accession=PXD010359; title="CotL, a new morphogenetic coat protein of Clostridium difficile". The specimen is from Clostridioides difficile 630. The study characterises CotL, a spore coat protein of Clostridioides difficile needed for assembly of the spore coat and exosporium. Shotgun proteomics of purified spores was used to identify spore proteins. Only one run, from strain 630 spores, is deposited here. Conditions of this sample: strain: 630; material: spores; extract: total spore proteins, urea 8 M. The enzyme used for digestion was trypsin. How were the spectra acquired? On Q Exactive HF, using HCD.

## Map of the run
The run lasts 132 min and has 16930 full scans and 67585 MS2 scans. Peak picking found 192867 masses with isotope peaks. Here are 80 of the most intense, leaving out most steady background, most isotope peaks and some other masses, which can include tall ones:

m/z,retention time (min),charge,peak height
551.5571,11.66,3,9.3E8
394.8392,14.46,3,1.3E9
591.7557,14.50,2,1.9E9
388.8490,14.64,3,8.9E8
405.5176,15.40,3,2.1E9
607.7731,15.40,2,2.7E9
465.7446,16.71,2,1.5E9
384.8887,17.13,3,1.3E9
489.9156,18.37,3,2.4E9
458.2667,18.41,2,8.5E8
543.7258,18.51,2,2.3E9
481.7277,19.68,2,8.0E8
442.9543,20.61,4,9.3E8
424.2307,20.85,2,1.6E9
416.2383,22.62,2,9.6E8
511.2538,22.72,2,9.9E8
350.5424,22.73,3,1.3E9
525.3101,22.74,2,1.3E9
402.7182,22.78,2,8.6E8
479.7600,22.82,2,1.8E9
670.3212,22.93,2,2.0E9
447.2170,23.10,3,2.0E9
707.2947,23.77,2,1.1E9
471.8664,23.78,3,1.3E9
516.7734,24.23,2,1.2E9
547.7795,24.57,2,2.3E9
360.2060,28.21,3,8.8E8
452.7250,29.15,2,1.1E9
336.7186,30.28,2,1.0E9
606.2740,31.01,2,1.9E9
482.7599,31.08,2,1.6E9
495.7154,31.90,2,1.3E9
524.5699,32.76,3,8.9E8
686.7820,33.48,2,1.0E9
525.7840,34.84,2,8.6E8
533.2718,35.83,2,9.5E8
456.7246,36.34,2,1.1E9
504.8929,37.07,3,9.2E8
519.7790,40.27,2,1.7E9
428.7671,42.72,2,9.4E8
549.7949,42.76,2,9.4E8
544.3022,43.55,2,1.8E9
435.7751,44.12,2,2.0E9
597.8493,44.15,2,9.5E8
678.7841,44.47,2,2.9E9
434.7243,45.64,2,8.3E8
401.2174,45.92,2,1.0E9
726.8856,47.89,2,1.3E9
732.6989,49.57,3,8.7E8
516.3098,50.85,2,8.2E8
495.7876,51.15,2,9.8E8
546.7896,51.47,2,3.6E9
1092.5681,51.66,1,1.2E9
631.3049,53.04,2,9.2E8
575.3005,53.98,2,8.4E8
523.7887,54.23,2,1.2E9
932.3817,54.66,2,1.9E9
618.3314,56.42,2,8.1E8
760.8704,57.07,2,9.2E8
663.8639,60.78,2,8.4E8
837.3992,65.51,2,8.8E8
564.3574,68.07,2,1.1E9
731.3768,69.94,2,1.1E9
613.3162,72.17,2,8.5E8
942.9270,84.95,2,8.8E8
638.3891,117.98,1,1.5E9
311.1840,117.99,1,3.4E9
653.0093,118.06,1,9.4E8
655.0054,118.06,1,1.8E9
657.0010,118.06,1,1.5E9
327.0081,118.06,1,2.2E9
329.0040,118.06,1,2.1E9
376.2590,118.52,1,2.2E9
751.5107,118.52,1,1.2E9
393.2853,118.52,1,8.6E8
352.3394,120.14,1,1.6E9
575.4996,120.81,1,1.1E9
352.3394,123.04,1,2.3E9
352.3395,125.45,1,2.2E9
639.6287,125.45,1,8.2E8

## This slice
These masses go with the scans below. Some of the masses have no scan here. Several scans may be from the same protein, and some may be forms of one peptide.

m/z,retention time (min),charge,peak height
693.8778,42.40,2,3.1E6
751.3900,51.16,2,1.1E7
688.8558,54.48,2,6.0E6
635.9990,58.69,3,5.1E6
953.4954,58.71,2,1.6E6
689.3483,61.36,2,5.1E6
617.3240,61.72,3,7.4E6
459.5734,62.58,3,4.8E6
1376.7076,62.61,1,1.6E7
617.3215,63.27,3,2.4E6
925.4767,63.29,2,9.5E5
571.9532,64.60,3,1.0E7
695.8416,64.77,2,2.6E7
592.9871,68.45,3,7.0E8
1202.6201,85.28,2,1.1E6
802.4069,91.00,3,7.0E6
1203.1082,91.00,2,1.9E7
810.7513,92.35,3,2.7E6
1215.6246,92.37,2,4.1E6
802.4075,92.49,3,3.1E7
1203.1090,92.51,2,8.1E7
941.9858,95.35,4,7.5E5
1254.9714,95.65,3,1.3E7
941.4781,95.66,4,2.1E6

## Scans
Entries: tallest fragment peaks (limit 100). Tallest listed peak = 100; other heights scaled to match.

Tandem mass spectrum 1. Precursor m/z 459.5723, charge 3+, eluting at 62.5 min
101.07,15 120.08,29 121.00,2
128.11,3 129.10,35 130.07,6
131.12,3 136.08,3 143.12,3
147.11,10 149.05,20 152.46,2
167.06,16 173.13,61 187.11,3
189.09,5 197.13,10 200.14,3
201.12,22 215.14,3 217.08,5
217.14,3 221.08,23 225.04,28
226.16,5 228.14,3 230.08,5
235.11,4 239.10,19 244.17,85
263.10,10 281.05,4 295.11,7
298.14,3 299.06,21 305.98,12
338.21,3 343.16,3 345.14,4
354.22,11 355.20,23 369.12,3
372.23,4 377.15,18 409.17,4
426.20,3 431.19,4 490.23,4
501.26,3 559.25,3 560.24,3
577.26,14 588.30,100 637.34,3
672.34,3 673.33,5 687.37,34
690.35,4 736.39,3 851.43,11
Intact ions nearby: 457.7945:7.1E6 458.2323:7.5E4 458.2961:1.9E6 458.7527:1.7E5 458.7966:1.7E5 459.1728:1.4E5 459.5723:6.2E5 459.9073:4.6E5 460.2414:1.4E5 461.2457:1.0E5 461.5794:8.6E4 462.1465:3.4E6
Best hit: TVFDNLVSEQPK, probability 99%
Source protein: Pyruvate:ferredoxin oxidoreductase (pfo, Q183B6)
Ion assignments: [(101.07, "Imm-Q"), (120.08, "Imm-F"), (129.10, "y1-H2O"), (147.11, "y1"), (173.13, "a2"), (187.11, "int VS"), (189.09, "int SE-CO"), (200.14, "int NL-CO"), (201.12, "b2"), (217.08, "int SE"), (226.16, "y2-H2O"), (228.14, "int NL"), (230.08, "int DN"), (235.11, "int FD-CO"), (244.17, "y2"), (263.10, "int FD"), (343.16, "int DNL"), (354.22, "y3-H2O"), (355.20, "y3-NH3"), (372.23, "y3"), (377.15, "int FDN"), (490.23, "int FDNL"), (501.26, "y4"), (559.25, "b5-H2O"), (560.24, "b5-NH3"), (577.26, "b5"), (588.30, "y5"), (672.34, "b6-H2O"), (687.37, "y6"), (690.35, "b6")]

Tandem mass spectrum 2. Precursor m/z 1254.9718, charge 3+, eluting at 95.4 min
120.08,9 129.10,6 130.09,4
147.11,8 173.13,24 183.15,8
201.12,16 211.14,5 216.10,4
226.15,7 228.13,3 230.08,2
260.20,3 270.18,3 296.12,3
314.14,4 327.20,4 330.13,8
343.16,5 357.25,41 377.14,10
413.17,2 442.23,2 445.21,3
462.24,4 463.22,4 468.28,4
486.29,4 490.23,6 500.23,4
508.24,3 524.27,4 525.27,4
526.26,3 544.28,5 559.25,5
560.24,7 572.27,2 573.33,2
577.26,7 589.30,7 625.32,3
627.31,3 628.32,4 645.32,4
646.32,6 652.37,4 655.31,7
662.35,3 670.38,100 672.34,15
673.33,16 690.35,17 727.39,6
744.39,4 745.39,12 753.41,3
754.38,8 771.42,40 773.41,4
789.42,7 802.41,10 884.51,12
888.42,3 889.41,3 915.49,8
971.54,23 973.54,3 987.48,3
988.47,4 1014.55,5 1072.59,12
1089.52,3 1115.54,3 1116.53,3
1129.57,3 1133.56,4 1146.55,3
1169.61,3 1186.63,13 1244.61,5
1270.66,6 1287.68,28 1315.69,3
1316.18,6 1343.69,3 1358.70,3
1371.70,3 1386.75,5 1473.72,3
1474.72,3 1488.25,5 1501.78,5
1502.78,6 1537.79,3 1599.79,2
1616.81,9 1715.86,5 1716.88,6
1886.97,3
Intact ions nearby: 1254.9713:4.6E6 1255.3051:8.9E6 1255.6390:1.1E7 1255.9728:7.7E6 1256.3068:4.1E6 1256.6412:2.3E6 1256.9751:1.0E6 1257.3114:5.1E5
Relative to scan 1, this peptide measures about 2386.20 Da heavier. Recurring here: that scan's b2, b5, b6 and y1.
Best hit: TVFDNLVSEQPKN[+0.9840]GFTVGIVDDVTNTSLTPSEPIK, probability 90%
Source protein: Pyruvate:ferredoxin oxidoreductase (pfo, Q183B6)
Ion assignments: [(120.08, "Imm-F"), (129.10, "y1-H2O"), (130.09, "y1-NH3"), (147.11, "y1"), (173.13, "a2"), (183.15, "int PI-CO"), (201.12, "b2"), (211.14, "int PI"), (216.10, "int TN"), (226.15, "int PK"), (228.13, "int NL"), (230.08, "int DN"), (260.20, "y2"), (270.18, "int VGI"), (296.12, "int PSE-H2O"), (314.14, "int PSE"), (327.20, "int NLV"), (330.13, "int VDD"), (343.16, "int DNL"), (357.25, "y3"), (377.14, "int FDN"), (442.23, "int DNLV"), (445.21, "b4-H2O"), (463.22, "b4"), (468.28, "y4-H2O"), (486.29, "y4"), (490.23, "int FDNL"), (524.27, "int PSEPI"), (559.25, "b5-H2O"), (560.24, "b5-NH3"), (577.26, "b5"), (646.32, "int PKN[+0.9840]GFT"), (652.37, "y6-H2O"), (662.35, "a6"), (670.38, "y6"), (672.34, "b6-H2O"), (673.33, "b6-NH3"), (690.35, "b6"), (753.41, "y7-H2O"), (771.42, "y7"), (789.42, "b7"), (884.51, "y8"), (971.54, "y9"), (987.48, "b9-H2O"), (988.47, "b9-NH3"), (1072.59, "y10"), (1115.54, "b10-H2O"), (1116.53, "b10-NH3"), (1133.56, "b10"), (1169.61, "y11-NH3"), (1186.63, "y11"), (1270.66, "y12-NH3"), (1287.68, "y12"), (1315.69, "y25++"), (1316.18, "y25++ 13C"), (1358.70, "b12"), (1386.75, "y13"), (1473.72, "b13"), (1474.72, "b13 13C"), (1488.25, "b28-NH3++"), (1501.78, "y14"), (1502.78, "y14 13C"), (1599.79, "y15-NH3"), (1616.81, "y15"), (1715.86, "y16"), (1716.88, "y16 13C")]

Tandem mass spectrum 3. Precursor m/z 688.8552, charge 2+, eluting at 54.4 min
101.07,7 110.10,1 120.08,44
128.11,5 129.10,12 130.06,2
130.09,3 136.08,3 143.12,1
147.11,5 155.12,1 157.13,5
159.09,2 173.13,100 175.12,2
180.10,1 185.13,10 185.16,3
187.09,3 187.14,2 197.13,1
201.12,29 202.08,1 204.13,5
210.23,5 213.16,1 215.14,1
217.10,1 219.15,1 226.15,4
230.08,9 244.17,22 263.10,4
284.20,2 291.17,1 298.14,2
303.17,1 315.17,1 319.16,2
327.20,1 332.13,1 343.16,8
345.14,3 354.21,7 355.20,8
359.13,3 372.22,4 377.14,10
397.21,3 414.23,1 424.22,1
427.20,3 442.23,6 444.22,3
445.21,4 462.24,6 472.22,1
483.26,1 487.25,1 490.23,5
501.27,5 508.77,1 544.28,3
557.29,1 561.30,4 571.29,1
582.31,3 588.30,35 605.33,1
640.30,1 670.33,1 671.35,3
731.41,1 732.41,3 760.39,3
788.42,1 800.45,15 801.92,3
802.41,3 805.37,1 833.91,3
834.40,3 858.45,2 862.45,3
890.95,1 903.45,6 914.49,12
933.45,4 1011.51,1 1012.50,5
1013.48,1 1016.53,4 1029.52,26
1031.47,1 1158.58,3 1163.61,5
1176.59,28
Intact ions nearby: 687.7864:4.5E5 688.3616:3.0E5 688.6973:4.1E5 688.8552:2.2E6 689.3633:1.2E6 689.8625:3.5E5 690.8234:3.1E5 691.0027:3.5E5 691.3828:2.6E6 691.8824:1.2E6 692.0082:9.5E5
Same neutral mass as scan 1, at another charge, but 8 min earlier. Recurring here: that scan's b2, y1, y2, y3, y4 and y5.
Best hit: TVFDNLVSEQPK, probability 99%
Source protein: Pyruvate:ferredoxin oxidoreductase (pfo, Q183B6)
Ion assignments: [(101.07, "Imm-Q"), (120.08, "Imm-F"), (129.10, "y1-H2O"), (130.09, "y1-NH3"), (147.11, "y1"), (173.13, "a2"), (185.16, "int LV-CO"), (201.12, "b2"), (202.08, "int DN-CO"), (213.16, "int LV"), (226.15, "y2-H2O"), (230.08, "int DN"), (244.17, "y2"), (263.10, "int FD"), (327.20, "int NLV"), (343.16, "int DNL"), (345.14, "int SEQ"), (354.21, "y3-H2O"), (355.20, "y3-NH3"), (372.22, "y3"), (377.14, "int FDN"), (414.23, "int NLVS"), (442.23, "int DNLV"), (445.21, "b4-H2O"), (483.26, "y4-H2O"), (490.23, "int FDNL"), (501.27, "y4"), (588.30, "y5"), (800.45, "y7"), (914.49, "y8"), (1011.51, "y9-H2O"), (1012.50, "y9-NH3"), (1029.52, "y9"), (1158.58, "y10-H2O"), (1176.59, "y10")]

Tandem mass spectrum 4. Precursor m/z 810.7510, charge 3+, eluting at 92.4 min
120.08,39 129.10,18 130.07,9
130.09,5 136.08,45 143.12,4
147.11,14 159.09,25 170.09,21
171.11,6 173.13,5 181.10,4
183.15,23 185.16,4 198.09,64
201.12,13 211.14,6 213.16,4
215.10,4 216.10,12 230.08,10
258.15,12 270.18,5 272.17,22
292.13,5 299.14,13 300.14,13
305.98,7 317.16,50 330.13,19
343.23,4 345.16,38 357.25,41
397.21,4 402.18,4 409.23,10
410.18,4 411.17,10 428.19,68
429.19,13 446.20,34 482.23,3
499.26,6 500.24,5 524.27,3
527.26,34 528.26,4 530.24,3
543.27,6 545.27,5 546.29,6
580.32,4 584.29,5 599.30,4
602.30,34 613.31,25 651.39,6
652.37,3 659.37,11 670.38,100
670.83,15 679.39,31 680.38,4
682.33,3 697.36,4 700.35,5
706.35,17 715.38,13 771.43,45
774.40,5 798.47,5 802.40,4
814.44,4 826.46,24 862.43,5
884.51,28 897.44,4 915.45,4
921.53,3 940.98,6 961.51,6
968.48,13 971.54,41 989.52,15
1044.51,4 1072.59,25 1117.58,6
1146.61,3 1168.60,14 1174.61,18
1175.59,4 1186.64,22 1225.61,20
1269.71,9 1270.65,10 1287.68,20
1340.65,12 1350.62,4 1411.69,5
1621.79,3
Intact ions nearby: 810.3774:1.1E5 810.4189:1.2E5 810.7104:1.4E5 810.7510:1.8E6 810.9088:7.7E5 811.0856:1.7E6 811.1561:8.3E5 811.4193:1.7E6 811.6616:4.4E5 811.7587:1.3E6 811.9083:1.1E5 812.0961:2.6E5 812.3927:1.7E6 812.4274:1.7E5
Relative to scan 2, the neutral mass is about 1332.66 Da lighter. Recurring here: that scan's y3, y6, y7, y8, y9, y10, y11 and y12.
Best hit: [+26.0157]-NGFTVGIVDDVTNTSLTPSEPIK, probability 90%
Source protein: Pyruvate:ferredoxin oxidoreductase (pfo, Q183B6)
Ion assignments: [(120.08, "Imm-F"), (129.10, "y1-H2O"), (130.09, "y1-NH3"), (143.12, "int GI-CO"), (147.11, "y1"), (170.09, "a2"), (171.11, "int GI"), (173.13, "int TV-CO"), (183.15, "int PI-CO"), (185.16, "int IV-CO"), (198.09, "b2"), (201.12, "int TV"), (211.14, "int PI"), (213.16, "int IV"), (215.10, "int VD"), (216.10, "int TN"), (270.18, "int VGI"), (317.16, "a3"), (330.13, "int VDD"), (345.16, "b3"), (357.25, "y3"), (428.19, "b4-H2O"), (446.20, "b4"), (524.27, "int PSEPI"), (527.26, "b5-H2O"), (545.27, "b5"), (584.29, "b6-H2O"), (602.30, "b6"), (652.37, "y6-H2O"), (670.38, "y6"), (697.36, "b7-H2O"), (715.38, "b7"), (771.43, "y7"), (814.44, "b8"), (884.51, "y8"), (971.54, "y9"), (1044.51, "b10"), (1072.59, "y10"), (1186.64, "y11"), (1270.65, "y12-NH3"), (1287.68, "y12"), (1340.65, "b13-H2O")]

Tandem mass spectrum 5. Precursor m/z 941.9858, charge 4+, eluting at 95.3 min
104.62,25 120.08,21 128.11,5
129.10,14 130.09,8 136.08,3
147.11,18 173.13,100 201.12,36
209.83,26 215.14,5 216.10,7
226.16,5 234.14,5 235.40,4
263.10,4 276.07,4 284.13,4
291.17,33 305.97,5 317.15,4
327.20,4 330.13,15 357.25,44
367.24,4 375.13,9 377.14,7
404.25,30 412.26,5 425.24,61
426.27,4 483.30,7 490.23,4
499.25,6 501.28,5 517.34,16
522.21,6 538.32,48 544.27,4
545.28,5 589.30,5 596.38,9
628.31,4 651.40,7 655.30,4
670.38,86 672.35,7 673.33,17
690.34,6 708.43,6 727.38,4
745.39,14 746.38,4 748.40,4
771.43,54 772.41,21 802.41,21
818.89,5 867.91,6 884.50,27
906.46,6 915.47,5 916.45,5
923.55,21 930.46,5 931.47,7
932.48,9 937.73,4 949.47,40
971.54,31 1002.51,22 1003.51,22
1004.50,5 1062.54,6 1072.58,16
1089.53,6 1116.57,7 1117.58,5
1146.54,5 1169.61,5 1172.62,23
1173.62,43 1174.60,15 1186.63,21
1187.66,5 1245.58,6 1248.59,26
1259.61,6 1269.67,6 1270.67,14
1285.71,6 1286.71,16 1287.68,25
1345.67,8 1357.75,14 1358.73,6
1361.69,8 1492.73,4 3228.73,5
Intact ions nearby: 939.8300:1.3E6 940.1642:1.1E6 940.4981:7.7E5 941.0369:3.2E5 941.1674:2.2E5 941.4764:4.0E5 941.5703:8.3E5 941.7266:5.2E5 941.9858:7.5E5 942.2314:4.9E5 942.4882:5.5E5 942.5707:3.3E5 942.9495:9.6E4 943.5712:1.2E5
Best hit: TVFDNLVSEQPKNGFTVGIVDDVTNTSLTPSEPIK via the M+3 peak, probability 80%; alternatively TVFDNLVSEQPKN[+0.9840]GFTVGIVDDVTNTSLTPSEPIK via the M+2 peak, probability 5%
Source protein: Pyruvate:ferredoxin oxidoreductase (pfo, Q183B6)
Ion assignments for the leading candidate: [(120.08, "Imm-F"), (129.10, "y1-H2O"), (130.09, "y1-NH3"), (147.11, "y1"), (173.13, "a2"), (201.12, "b2"), (317.15, "int TNT"), (327.20, "int NLV"), (330.13, "int VDD"), (357.25, "y3"), (377.14, "int FDN"), (490.23, "int FDNL"), (670.38, "y6"), (690.34, "b6"), (771.43, "y7"), (884.50, "y8"), (906.46, "y17-NH3++"), (930.46, "b17-NH3++"), (971.54, "y9"), (1072.58, "y10"), (1169.61, "y11-NH3"), (1186.63, "y11"), (1269.67, "y12-H2O"), (1270.67, "y12-H2O 13C"), (1287.68, "y12"), (1345.67, "b25++")]

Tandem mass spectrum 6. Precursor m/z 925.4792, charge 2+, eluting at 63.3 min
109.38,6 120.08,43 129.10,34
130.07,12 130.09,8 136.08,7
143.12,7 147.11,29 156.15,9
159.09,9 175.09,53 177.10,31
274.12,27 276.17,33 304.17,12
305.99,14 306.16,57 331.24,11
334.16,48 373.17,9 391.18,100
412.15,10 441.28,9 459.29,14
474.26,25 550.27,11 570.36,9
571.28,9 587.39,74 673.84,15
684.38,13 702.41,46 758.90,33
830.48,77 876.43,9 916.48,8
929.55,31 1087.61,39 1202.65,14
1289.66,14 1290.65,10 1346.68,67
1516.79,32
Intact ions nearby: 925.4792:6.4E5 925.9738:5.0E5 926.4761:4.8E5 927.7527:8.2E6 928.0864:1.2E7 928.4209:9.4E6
Best hit: FWGLGSDGTVGAN[+0.9840]KQAIK, probability 99%
Source protein: Pyruvate:ferredoxin oxidoreductase (pfo, Q183B6)
Ion assignments: [(120.08, "Imm-F"), (129.10, "y1-H2O"), (130.09, "y1-NH3"), (147.11, "y1"), (159.09, "Imm-W"), (306.16, "a2"), (331.24, "y3"), (334.16, "b2"), (373.17, "b3-H2O"), (391.18, "b3"), (441.28, "y4-H2O"), (459.29, "y4"), (570.36, "y5-NH3"), (587.39, "y5"), (673.84, "y14++"), (702.41, "y6"), (758.90, "y16++"), (830.48, "y8"), (916.48, "p-H2O++"), (929.55, "y9"), (1087.61, "y11"), (1202.65, "y12"), (1289.66, "y13"), (1346.68, "y14"), (1516.79, "y16")]

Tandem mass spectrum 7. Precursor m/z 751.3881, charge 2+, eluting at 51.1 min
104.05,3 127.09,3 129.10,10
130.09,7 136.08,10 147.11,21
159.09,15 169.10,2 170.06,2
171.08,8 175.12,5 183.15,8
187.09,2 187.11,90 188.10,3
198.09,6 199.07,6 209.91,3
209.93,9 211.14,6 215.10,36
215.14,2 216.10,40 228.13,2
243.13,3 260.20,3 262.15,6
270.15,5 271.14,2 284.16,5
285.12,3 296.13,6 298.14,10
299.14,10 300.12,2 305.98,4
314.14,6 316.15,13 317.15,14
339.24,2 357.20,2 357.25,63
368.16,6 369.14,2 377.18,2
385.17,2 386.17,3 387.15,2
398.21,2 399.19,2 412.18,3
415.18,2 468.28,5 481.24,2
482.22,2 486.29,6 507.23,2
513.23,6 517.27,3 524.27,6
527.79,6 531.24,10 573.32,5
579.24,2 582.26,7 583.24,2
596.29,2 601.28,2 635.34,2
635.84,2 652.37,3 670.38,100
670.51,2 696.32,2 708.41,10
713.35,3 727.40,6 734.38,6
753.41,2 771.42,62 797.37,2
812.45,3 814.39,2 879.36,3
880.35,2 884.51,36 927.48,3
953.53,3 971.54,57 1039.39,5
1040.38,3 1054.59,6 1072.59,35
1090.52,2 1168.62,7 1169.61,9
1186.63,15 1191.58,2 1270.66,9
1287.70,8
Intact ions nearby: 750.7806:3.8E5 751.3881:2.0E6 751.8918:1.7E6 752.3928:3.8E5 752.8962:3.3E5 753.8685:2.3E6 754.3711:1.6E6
Compared with scan 4, this peptide measures about 928.47 Da lighter. Shared peaks include scan 4's y1, y3, y6, y7, y8, y9, y10 and y11.
Best hit: DVTNTSLTPSEPIK, probability 99%
Source protein: Pyruvate:ferredoxin oxidoreductase (pfo, Q183B6)
Ion assignments: [(129.10, "y1-H2O"), (130.09, "y1-NH3"), (147.11, "y1"), (183.15, "int PI-CO"), (187.11, "a2"), (188.10, "int TN-CO"), (198.09, "int TN-H2O"), (211.14, "int PI"), (215.10, "b2"), (215.14, "int LT"), (216.10, "int TN"), (260.20, "y2"), (296.13, "int PSE-H2O"), (298.14, "b3-H2O"), (299.14, "int TNT-H2O"), (314.14, "int PSE"), (316.15, "b3"), (317.15, "int TNT"), (339.24, "y3-H2O"), (357.25, "y3"), (412.18, "b4-H2O"), (415.18, "int TPSE"), (468.28, "y4-H2O"), (486.29, "y4"), (513.23, "b5-H2O"), (524.27, "int PSEPI"), (527.79, "y10-H2O++"), (531.24, "b5"), (573.32, "y5"), (635.34, "y12-H2O++"), (635.84, "y12-H2O++ 13C"), (652.37, "y6-H2O"), (670.38, "y6"), (713.35, "b7-H2O"), (771.42, "y7"), (814.39, "b8-H2O"), (884.51, "y8"), (953.53, "y9-H2O"), (971.54, "y9"), (1054.59, "y10-H2O"), (1072.59, "y10"), (1168.62, "y11-H2O"), (1169.61, "y11-NH3"), (1186.63, "y11"), (1270.66, "y12-NH3")]

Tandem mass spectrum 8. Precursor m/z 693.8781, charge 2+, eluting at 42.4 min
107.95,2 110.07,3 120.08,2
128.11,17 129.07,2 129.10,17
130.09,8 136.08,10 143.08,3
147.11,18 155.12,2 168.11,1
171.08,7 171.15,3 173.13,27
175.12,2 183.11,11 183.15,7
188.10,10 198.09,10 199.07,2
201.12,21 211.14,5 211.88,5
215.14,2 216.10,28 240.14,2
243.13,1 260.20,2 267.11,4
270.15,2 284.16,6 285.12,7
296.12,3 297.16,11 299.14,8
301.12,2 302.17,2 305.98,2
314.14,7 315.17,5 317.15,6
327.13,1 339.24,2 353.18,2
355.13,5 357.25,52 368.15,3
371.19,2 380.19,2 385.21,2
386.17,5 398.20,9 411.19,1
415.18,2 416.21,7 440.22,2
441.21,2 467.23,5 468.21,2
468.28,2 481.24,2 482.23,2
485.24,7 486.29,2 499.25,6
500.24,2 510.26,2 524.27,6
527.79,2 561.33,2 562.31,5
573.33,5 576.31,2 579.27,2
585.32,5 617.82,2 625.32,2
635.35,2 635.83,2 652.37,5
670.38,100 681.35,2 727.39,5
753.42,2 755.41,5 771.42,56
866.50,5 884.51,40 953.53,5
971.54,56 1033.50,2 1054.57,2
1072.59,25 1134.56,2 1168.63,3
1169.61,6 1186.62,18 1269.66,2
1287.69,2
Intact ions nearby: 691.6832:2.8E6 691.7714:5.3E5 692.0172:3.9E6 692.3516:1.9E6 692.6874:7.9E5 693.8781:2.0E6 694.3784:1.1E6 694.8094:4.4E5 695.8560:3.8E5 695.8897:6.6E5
Relative to scan 7, the neutral mass is about 115.02 Da lighter. Recurring here: scan 7's y4, y5, y6, y7, y8, y9, y10 and y11. Shifted by that mass: scan 7's b3 to 201.12 (b2 here), b5 to 416.21 (b4 here).
Best hit: VTNTSLTPSEPIK, probability 99%
Source protein: Pyruvate:ferredoxin oxidoreductase (pfo, Q183B6)
Ion assignments: [(129.10, "y1-H2O"), (130.09, "y1-NH3"), (147.11, "y1"), (173.13, "a2"), (183.11, "b2-H2O"), (183.15, "int PI-CO"), (188.10, "int TN-CO"), (198.09, "int TN-H2O"), (201.12, "b2"), (211.14, "int PI"), (215.14, "int LT"), (216.10, "int TN"), (260.20, "y2"), (284.16, "int TSL-H2O"), (296.12, "int PSE-H2O"), (297.16, "b3-H2O"), (299.14, "int TNT-H2O"), (302.17, "int TSL"), (314.14, "int PSE"), (315.17, "b3"), (317.15, "int TNT"), (339.24, "y3-H2O"), (357.25, "y3"), (398.20, "b4-H2O"), (411.19, "int PSEP"), (416.21, "b4"), (468.28, "y4-H2O"), (485.24, "b5-H2O"), (486.29, "y4"), (524.27, "int PSEPI"), (573.33, "y5"), (635.83, "y12-NH3++"), (652.37, "y6-H2O"), (670.38, "y6"), (753.42, "y7-H2O"), (771.42, "y7"), (866.50, "y8-H2O"), (884.51, "y8"), (953.53, "y9-H2O"), (971.54, "y9"), (1054.57, "y10-H2O"), (1072.59, "y10"), (1168.63, "y11-H2O"), (1169.61, "y11-NH3"), (1186.62, "y11"), (1269.66, "y12-H2O")]

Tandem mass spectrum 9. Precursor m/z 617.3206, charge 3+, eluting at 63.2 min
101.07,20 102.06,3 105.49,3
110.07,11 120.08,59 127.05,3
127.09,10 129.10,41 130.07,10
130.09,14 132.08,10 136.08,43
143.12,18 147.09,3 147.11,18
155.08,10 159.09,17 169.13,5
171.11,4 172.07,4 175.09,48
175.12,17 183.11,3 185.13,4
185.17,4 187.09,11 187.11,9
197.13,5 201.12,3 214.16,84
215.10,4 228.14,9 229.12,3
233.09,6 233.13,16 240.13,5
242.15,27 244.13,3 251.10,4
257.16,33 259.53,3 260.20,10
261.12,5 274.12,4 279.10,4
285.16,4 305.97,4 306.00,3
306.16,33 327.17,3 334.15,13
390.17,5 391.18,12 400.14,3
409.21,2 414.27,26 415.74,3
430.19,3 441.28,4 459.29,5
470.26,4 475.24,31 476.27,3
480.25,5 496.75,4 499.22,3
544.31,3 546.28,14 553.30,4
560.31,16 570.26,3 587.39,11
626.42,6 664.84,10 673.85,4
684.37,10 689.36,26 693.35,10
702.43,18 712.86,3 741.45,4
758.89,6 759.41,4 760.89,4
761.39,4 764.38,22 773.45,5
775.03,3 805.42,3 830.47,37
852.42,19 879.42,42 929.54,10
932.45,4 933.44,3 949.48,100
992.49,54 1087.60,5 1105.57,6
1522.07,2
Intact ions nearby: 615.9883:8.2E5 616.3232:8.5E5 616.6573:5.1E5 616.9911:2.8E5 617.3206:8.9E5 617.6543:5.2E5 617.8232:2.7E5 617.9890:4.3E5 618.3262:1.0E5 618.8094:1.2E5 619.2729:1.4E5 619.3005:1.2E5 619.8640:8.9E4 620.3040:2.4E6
The same neutral mass as scan 6, at another charge and at about the same time. Recurring here: scan 6's y1, y4, y5, y8, y9, y11, y14++ and y16++.
Best hit: FWGLGSDGTVGAN[+0.9840]KQAIK, probability 99%
Source protein: Pyruvate:ferredoxin oxidoreductase (pfo, Q183B6)
Ion assignments: [(101.07, "Imm-Q"), (120.08, "Imm-F"), (129.10, "y1-H2O"), (130.09, "y1-NH3"), (147.11, "y1"), (159.09, "Imm-W"), (228.14, "int GLG"), (260.20, "y2"), (306.16, "a2"), (334.15, "b2"), (391.18, "b3"), (415.74, "y8++"), (441.28, "y4-H2O"), (459.29, "y4"), (544.31, "y11++"), (587.39, "y5"), (664.84, "y14-H2O++"), (673.85, "y14++"), (758.89, "y16++"), (773.45, "y7"), (830.47, "y8"), (852.42, "b17++"), (929.54, "y9"), (1087.60, "y11")]

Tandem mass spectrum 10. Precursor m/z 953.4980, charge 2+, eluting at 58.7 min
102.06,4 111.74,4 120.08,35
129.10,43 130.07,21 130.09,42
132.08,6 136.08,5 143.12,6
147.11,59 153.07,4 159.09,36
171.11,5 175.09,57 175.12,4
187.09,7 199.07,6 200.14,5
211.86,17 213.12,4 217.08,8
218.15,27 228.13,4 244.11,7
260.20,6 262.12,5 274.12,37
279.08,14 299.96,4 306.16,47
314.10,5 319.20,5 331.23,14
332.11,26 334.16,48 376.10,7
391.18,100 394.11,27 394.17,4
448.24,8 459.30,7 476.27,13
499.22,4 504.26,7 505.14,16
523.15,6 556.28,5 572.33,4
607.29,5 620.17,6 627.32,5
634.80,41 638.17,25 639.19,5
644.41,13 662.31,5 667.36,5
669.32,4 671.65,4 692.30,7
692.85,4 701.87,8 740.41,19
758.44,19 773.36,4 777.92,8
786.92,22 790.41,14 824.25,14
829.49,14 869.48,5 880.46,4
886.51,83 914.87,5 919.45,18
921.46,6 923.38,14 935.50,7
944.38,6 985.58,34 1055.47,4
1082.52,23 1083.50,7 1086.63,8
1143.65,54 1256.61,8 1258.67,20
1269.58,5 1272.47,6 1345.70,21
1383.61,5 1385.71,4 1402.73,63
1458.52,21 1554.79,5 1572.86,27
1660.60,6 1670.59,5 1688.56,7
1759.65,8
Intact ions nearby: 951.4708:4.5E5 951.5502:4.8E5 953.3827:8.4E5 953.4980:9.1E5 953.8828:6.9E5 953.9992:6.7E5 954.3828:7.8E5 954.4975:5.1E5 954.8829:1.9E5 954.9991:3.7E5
Relative to scan 6, this peptide measures about 56.04 Da heavier. The peaks in common include scan 6's b2, b3, y1, y3 and y4. Shifted by that mass: scan 6's y6 to 758.44, y8 to 886.51, y9 to 985.58, y11 to 1143.65, y12 to 1258.67.
Best hit: FWGLGSDGTVGANK[+57.0215]QAIK, probability 90%
Source protein: Pyruvate:ferredoxin oxidoreductase (pfo, Q183B6)
Ion assignments: [(120.08, "Imm-F"), (129.10, "y1-H2O"), (130.09, "y1-NH3"), (143.12, "int GL-CO"), (147.11, "y1"), (159.09, "Imm-W"), (171.11, "int GL"), (228.13, "int GLG"), (244.11, "int WG"), (260.20, "y2"), (306.16, "a2"), (331.23, "y3"), (334.16, "b2"), (391.18, "b3"), (459.30, "y4"), (476.27, "a4"), (504.26, "b4"), (572.33, "y11++"), (644.41, "y5"), (701.87, "y14++"), (758.44, "y6"), (777.92, "y16-H2O++"), (786.92, "y16++"), (829.49, "y7"), (869.48, "y8-NH3"), (886.51, "y8"), (985.58, "y9"), (1086.63, "y10"), (1143.65, "y11"), (1258.67, "y12"), (1345.70, "y13"), (1385.71, "y14-NH3"), (1402.73, "y14"), (1572.86, "y16")]

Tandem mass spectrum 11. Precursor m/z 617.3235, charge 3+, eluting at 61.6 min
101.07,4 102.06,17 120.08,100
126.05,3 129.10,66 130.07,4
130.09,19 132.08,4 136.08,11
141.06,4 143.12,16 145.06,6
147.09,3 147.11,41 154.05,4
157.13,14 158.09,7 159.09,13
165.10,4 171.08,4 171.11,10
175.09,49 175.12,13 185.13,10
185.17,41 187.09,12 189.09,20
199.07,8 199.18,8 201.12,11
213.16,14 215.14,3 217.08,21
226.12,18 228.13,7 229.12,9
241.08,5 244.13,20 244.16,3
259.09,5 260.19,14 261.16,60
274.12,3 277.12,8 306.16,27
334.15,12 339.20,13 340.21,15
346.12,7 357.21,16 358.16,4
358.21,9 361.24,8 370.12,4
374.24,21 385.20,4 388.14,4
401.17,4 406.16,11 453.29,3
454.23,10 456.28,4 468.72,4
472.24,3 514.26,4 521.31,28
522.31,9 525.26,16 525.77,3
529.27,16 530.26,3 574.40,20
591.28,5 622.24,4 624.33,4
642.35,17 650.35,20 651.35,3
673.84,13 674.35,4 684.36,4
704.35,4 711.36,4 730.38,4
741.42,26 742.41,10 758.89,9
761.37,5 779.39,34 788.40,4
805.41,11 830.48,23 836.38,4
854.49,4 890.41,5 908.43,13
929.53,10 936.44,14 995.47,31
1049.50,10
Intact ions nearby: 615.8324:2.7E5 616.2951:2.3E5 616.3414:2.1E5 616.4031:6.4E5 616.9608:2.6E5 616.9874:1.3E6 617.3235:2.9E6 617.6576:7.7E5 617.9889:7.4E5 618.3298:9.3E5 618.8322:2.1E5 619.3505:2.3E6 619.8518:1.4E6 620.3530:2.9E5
Best hit: FWGLGSDGTVGAN[+0.9840]KQAIK, probability 40%; alternatively FWGLGSDGTVGANKQ[+0.9840]AIK, probability 10%
Source protein: Pyruvate:ferredoxin oxidoreductase (pfo, Q183B6), if the peptide is right
Ion assignments for the leading candidate: [(101.07, "Imm-Q"), (120.08, "Imm-F"), (129.10, "y1-H2O"), (130.09, "y1-NH3"), (147.11, "y1"), (159.09, "Imm-W"), (260.19, "y2"), (306.16, "a2"), (334.15, "b2"), (673.84, "y14++"), (730.38, "y15++"), (758.89, "y16++"), (830.48, "y8"), (929.53, "y9")]

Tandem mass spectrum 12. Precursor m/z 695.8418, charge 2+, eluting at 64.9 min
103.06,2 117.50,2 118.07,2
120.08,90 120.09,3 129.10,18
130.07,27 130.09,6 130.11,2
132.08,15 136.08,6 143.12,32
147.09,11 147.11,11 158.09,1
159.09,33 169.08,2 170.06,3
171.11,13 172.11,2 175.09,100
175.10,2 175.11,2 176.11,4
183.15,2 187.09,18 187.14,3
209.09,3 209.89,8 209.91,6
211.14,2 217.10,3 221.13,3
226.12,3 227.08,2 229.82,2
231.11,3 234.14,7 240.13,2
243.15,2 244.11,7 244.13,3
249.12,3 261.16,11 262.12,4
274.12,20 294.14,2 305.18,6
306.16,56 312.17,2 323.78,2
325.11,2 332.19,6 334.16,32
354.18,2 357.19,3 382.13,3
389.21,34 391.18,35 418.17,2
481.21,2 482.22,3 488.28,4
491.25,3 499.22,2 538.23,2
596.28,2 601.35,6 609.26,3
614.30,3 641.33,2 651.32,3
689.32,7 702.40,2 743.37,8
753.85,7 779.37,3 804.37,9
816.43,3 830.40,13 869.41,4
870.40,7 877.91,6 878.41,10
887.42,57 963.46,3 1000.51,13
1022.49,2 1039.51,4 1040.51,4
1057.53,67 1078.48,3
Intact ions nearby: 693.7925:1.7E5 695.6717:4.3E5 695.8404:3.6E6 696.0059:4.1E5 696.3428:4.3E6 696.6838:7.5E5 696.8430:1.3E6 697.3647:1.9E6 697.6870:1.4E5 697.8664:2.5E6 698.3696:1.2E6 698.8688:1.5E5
Relative to scan 10, this peptide measures about 515.31 Da lighter. Recurring here: that scan's b2, b3 and y1. Moved by the same mass: scan 10's y12 to 743.37 (y8 here), y13 to 830.40 (y9 here), y14 to 887.42 (y10 here), y16 to 1057.53 (y12 here).
Best hit: FWGLGSD[-18.0106]GTVGANK, probability 75%; alternatively FWGLGSDGT[-18.0106]VGANK, probability 10%
Source protein: Pyruvate:ferredoxin oxidoreductase (pfo, Q183B6)
Ion assignments for the leading candidate: [(120.08, "Imm-F"), (129.10, "y1-H2O"), (130.09, "y1-NH3"), (143.12, "int GL-CO"), (147.11, "y1"), (159.09, "Imm-W"), (171.11, "int GL"), (243.15, "y2-H2O"), (244.11, "int WG"), (244.13, "y2-NH3"), (261.16, "y2"), (306.16, "a2"), (332.19, "y3"), (334.16, "b2"), (357.19, "int WGL"), (389.21, "y4"), (391.18, "b3"), (488.28, "y5"), (743.37, "y8"), (830.40, "y9"), (869.41, "y10-H2O"), (870.40, "y10-NH3"), (887.42, "y10"), (1000.51, "y11"), (1039.51, "y12-H2O"), (1040.51, "y12-NH3"), (1057.53, "y12")]

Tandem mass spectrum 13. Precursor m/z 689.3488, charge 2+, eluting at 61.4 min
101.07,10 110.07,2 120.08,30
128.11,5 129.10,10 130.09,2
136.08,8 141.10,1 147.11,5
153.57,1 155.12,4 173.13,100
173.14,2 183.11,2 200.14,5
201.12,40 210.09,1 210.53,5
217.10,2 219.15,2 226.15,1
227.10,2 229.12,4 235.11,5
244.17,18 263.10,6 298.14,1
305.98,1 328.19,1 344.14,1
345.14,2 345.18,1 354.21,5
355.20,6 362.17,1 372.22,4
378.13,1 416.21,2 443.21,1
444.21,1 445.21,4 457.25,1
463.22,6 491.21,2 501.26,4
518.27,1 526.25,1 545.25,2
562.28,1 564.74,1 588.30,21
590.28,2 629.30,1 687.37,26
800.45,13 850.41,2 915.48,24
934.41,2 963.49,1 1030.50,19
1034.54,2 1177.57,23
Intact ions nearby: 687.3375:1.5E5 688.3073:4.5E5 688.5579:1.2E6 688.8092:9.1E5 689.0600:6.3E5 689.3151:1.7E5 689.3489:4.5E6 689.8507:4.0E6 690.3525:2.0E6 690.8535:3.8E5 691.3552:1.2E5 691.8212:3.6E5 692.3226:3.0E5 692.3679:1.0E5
Relative to scan 3, the neutral mass is about 0.99 Da heavier. Shared peaks include scan 3's b2, y1, y2, y3, y4, y5 and y7. Moved by the same mass: that scan's y8 to 915.48, y9 to 1030.50, y10 to 1177.57.
Best hit: TVFDN[+0.9840]LVSEQPK, probability 99%
Source protein: Pyruvate:ferredoxin oxidoreductase (pfo, Q183B6)
Ion assignments: [(101.07, "Imm-Q"), (120.08, "Imm-F"), (129.10, "y1-H2O"), (130.09, "y1-NH3"), (147.11, "y1"), (173.13, "a2"), (183.11, "b2-H2O"), (201.12, "b2"), (226.15, "y2-H2O"), (229.12, "int N[+0.9840]L"), (235.11, "int FD-CO"), (244.17, "y2"), (263.10, "int FD"), (328.19, "int N[+0.9840]LV"), (344.14, "int DN[+0.9840]L"), (345.14, "int SEQ"), (354.21, "y3-H2O"), (355.20, "y3-NH3"), (362.17, "int VFD"), (372.22, "y3"), (378.13, "int FDN[+0.9840]"), (443.21, "int DN[+0.9840]LV"), (444.21, "int VSEQ"), (445.21, "b4-H2O"), (463.22, "b4"), (491.21, "int FDN[+0.9840]L"), (501.26, "y4"), (588.30, "y5"), (687.37, "y6"), (800.45, "y7"), (915.48, "y8"), (1030.50, "y9"), (1177.57, "y10")]

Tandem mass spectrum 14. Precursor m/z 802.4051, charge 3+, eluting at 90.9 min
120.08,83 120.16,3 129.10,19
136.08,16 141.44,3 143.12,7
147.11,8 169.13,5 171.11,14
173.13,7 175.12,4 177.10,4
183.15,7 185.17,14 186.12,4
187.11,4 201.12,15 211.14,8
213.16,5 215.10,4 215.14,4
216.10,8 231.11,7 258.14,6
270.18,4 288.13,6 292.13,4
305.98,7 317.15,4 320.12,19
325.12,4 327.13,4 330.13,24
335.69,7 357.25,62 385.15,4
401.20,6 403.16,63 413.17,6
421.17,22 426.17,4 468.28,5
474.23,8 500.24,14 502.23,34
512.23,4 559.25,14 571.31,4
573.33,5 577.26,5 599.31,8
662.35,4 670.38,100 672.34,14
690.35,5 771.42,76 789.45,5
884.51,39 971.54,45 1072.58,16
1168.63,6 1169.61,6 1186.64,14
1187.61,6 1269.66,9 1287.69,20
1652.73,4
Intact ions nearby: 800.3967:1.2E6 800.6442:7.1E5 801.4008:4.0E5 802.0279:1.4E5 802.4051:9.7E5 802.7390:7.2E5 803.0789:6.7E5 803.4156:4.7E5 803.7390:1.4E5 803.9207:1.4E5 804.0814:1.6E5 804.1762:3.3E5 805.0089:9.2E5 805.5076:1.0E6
Compared with scan 2, the neutral mass is about 1357.70 Da lighter. The peaks in common include that scan's y3, y6, y7, y8, y9, y10, y11 and y12.
Best hit: N[+0.9840]GFTVGIVDDVTNTSLTPSEPIK, probability 98%
Source protein: Pyruvate:ferredoxin oxidoreductase (pfo, Q183B6)
Ion assignments: [(120.08, "Imm-F"), (129.10, "y1-H2O"), (143.12, "int GI-CO"), (147.11, "y1"), (171.11, "int GI"), (173.13, "int TV-CO"), (183.15, "int PI-CO"), (185.17, "int IV-CO"), (187.11, "int VD-CO"), (201.12, "int TV"), (211.14, "int PI"), (213.16, "int IV"), (215.10, "int VD"), (215.14, "int LT"), (216.10, "int TN"), (258.14, "int TVG"), (270.18, "int VGI"), (292.13, "a3"), (320.12, "b3"), (330.13, "int VDD"), (335.69, "y6++"), (357.25, "y3"), (403.16, "b4-H2O"), (421.17, "b4"), (468.28, "y4-H2O"), (502.23, "b5-H2O"), (559.25, "b6-H2O"), (573.33, "y5"), (577.26, "b6"), (662.35, "a7"), (670.38, "y6"), (672.34, "b7-H2O"), (690.35, "b7"), (771.42, "y7"), (884.51, "y8"), (971.54, "y9"), (1072.58, "y10"), (1168.63, "y11-H2O"), (1169.61, "y11-NH3"), (1186.64, "y11"), (1269.66, "y12-H2O"), (1287.69, "y12")]

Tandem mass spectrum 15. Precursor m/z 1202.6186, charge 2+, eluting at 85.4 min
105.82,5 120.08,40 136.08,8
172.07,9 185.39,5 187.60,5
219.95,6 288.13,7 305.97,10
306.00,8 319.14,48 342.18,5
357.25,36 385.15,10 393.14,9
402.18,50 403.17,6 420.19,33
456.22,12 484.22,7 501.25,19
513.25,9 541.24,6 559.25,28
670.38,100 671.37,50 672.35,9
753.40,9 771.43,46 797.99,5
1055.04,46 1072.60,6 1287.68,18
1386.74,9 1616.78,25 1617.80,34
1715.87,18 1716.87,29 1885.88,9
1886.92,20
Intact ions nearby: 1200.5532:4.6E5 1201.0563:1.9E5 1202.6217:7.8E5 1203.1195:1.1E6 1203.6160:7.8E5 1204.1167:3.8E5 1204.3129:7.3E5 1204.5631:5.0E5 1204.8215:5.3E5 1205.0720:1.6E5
Compared with scan 14, the neutral mass is about 0.97 Da lighter. Shared peaks include scan 14's y3, y6, y7, y10 and y12.
Best hit: NGFTVGIVDDVTNTSLTPSEPIK, probability 99%
Source protein: Pyruvate:ferredoxin oxidoreductase (pfo, Q183B6)
Ion assignments: [(120.08, "Imm-F"), (172.07, "b2"), (319.14, "b3"), (357.25, "y3"), (402.18, "b4-H2O"), (420.19, "b4"), (501.25, "b5-H2O"), (559.25, "b6-NH3"), (670.38, "y6"), (771.43, "y7"), (1072.60, "y10"), (1287.68, "y12"), (1386.74, "y13"), (1616.78, "y15"), (1617.80, "y15 13C"), (1715.87, "y16"), (1716.87, "b17-H2O")]

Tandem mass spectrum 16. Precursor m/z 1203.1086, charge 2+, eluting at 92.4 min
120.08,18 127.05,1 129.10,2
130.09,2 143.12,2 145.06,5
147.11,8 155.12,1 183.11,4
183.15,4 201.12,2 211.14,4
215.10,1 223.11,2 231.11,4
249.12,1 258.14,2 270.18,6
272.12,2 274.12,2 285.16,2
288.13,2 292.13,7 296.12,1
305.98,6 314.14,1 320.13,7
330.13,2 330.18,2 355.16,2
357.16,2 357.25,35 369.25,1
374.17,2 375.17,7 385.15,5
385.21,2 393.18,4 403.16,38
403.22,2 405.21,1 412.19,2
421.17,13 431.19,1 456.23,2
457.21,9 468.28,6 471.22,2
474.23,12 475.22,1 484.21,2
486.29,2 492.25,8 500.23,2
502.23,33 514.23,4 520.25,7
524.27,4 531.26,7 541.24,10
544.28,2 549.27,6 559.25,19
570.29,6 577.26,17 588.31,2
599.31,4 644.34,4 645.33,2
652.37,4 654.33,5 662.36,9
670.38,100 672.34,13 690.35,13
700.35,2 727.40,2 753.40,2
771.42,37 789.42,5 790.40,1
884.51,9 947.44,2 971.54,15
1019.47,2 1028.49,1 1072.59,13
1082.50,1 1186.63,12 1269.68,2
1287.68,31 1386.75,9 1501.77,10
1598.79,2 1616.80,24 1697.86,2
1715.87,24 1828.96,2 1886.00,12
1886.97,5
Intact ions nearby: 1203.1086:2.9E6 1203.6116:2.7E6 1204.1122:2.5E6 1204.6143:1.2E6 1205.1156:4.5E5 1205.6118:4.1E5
Same neutral mass as scan 14, at another charge, but 2 min later. Recurring here: that scan's y3, y6, y7, y8, y9, y10, y11 and y12.
Best hit: N[+0.9840]GFTVGIVDDVTNTSLTPSEPIK, probability 99%
Source protein: Pyruvate:ferredoxin oxidoreductase (pfo, Q183B6)
Ion assignments: [(120.08, "Imm-F"), (129.10, "y1-H2O"), (130.09, "y1-NH3"), (145.06, "a2"), (147.11, "y1"), (183.11, "int TV-H2O"), (183.15, "int PI-CO"), (201.12, "int TV"), (211.14, "int PI"), (215.10, "int VD"), (231.11, "int FT-H2O"), (249.12, "int FT"), (258.14, "int TVG"), (270.18, "int VGI"), (292.13, "a3"), (296.12, "int PSE-H2O"), (314.14, "int PSE"), (320.13, "b3"), (330.13, "int VDD"), (357.25, "y3"), (369.25, "int VGIV"), (385.21, "int GIVD"), (393.18, "a4"), (403.16, "b4-H2O"), (403.22, "int TSLT"), (405.21, "int GFTV"), (421.17, "b4"), (468.28, "y4-H2O"), (486.29, "y4"), (492.25, "a5"), (502.23, "b5-H2O"), (520.25, "b5"), (524.27, "int PSEPI"), (549.27, "a6"), (559.25, "b6-H2O"), (577.26, "b6"), (644.34, "y12++"), (652.37, "y6-H2O"), (662.36, "a7"), (670.38, "y6"), (672.34, "b7-H2O"), (690.35, "b7"), (771.42, "y7"), (789.42, "b8"), (884.51, "y8"), (971.54, "y9"), (1019.47, "b10"), (1072.59, "y10"), (1186.63, "y11"), (1269.68, "y12-H2O"), (1287.68, "y12"), (1386.75, "y13"), (1501.77, "y14"), (1598.79, "y15-H2O"), (1616.80, "y15"), (1697.86, "y16-H2O"), (1715.87, "y16"), (1828.96, "y17")]

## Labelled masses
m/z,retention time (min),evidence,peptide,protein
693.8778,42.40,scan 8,VTNTSLTPSEPIK,pfo
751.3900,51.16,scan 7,DVTNTSLTPSEPIK,pfo
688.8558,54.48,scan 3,TVFDNLVSEQPK,pfo
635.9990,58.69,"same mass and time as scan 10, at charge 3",FWGLGSDGTVGANK[+57.0215]QAIK,pfo
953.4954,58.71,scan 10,FWGLGSDGTVGANK[+57.0215]QAIK,pfo
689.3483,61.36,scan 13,TVFDN[+0.9840]LVSEQPK,pfo
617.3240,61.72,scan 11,FWGLGSDGTVGAN[+0.9840]KQAIK (only a guess),"pfo, if the peptide is right"
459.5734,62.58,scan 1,TVFDNLVSEQPK,pfo
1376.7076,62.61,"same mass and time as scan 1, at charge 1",TVFDNLVSEQPK,pfo
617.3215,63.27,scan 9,FWGLGSDGTVGAN[+0.9840]KQAIK,pfo
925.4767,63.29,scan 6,FWGLGSDGTVGAN[+0.9840]KQAIK,pfo
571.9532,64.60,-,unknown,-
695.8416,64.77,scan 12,FWGLGSD[-18.0106]GTVGANK (site uncertain),pfo
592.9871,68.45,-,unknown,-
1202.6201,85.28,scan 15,NGFTVGIVDDVTNTSLTPSEPIK,pfo
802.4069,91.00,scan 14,N[+0.9840]GFTVGIVDDVTNTSLTPSEPIK,pfo
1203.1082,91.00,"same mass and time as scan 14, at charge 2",N[+0.9840]GFTVGIVDDVTNTSLTPSEPIK,pfo
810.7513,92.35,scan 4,[+26.0157]-NGFTVGIVDDVTNTSLTPSEPIK,pfo
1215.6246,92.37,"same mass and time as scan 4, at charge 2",[+26.0157]-NGFTVGIVDDVTNTSLTPSEPIK,pfo
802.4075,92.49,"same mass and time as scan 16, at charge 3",N[+0.9840]GFTVGIVDDVTNTSLTPSEPIK,pfo
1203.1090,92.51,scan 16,N[+0.9840]GFTVGIVDDVTNTSLTPSEPIK,pfo
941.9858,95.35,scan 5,TVFDNLVSEQPKNGFTVGIVDDVTNTSLTPSEPIK via the M+3 peak (uncertain),pfo
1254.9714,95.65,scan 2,TVFDNLVSEQPKN[+0.9840]GFTVGIVDDVTNTSLTPSEPIK,pfo
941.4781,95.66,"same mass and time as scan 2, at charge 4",TVFDNLVSEQPKN[+0.9840]GFTVGIVDDVTNTSLTPSEPIK,pfo

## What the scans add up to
- Scans 1, 2, 3, 4, 5, 6, 7, 8, 9, 10, 12, 13, 14, 15 and 16: 7 peptides of Pyruvate:ferredoxin oxidoreductase (pfo, Q183B6). These scans cover residues 376-410 and 421-438 of its 1179 residues. Scan 11 may belong here too.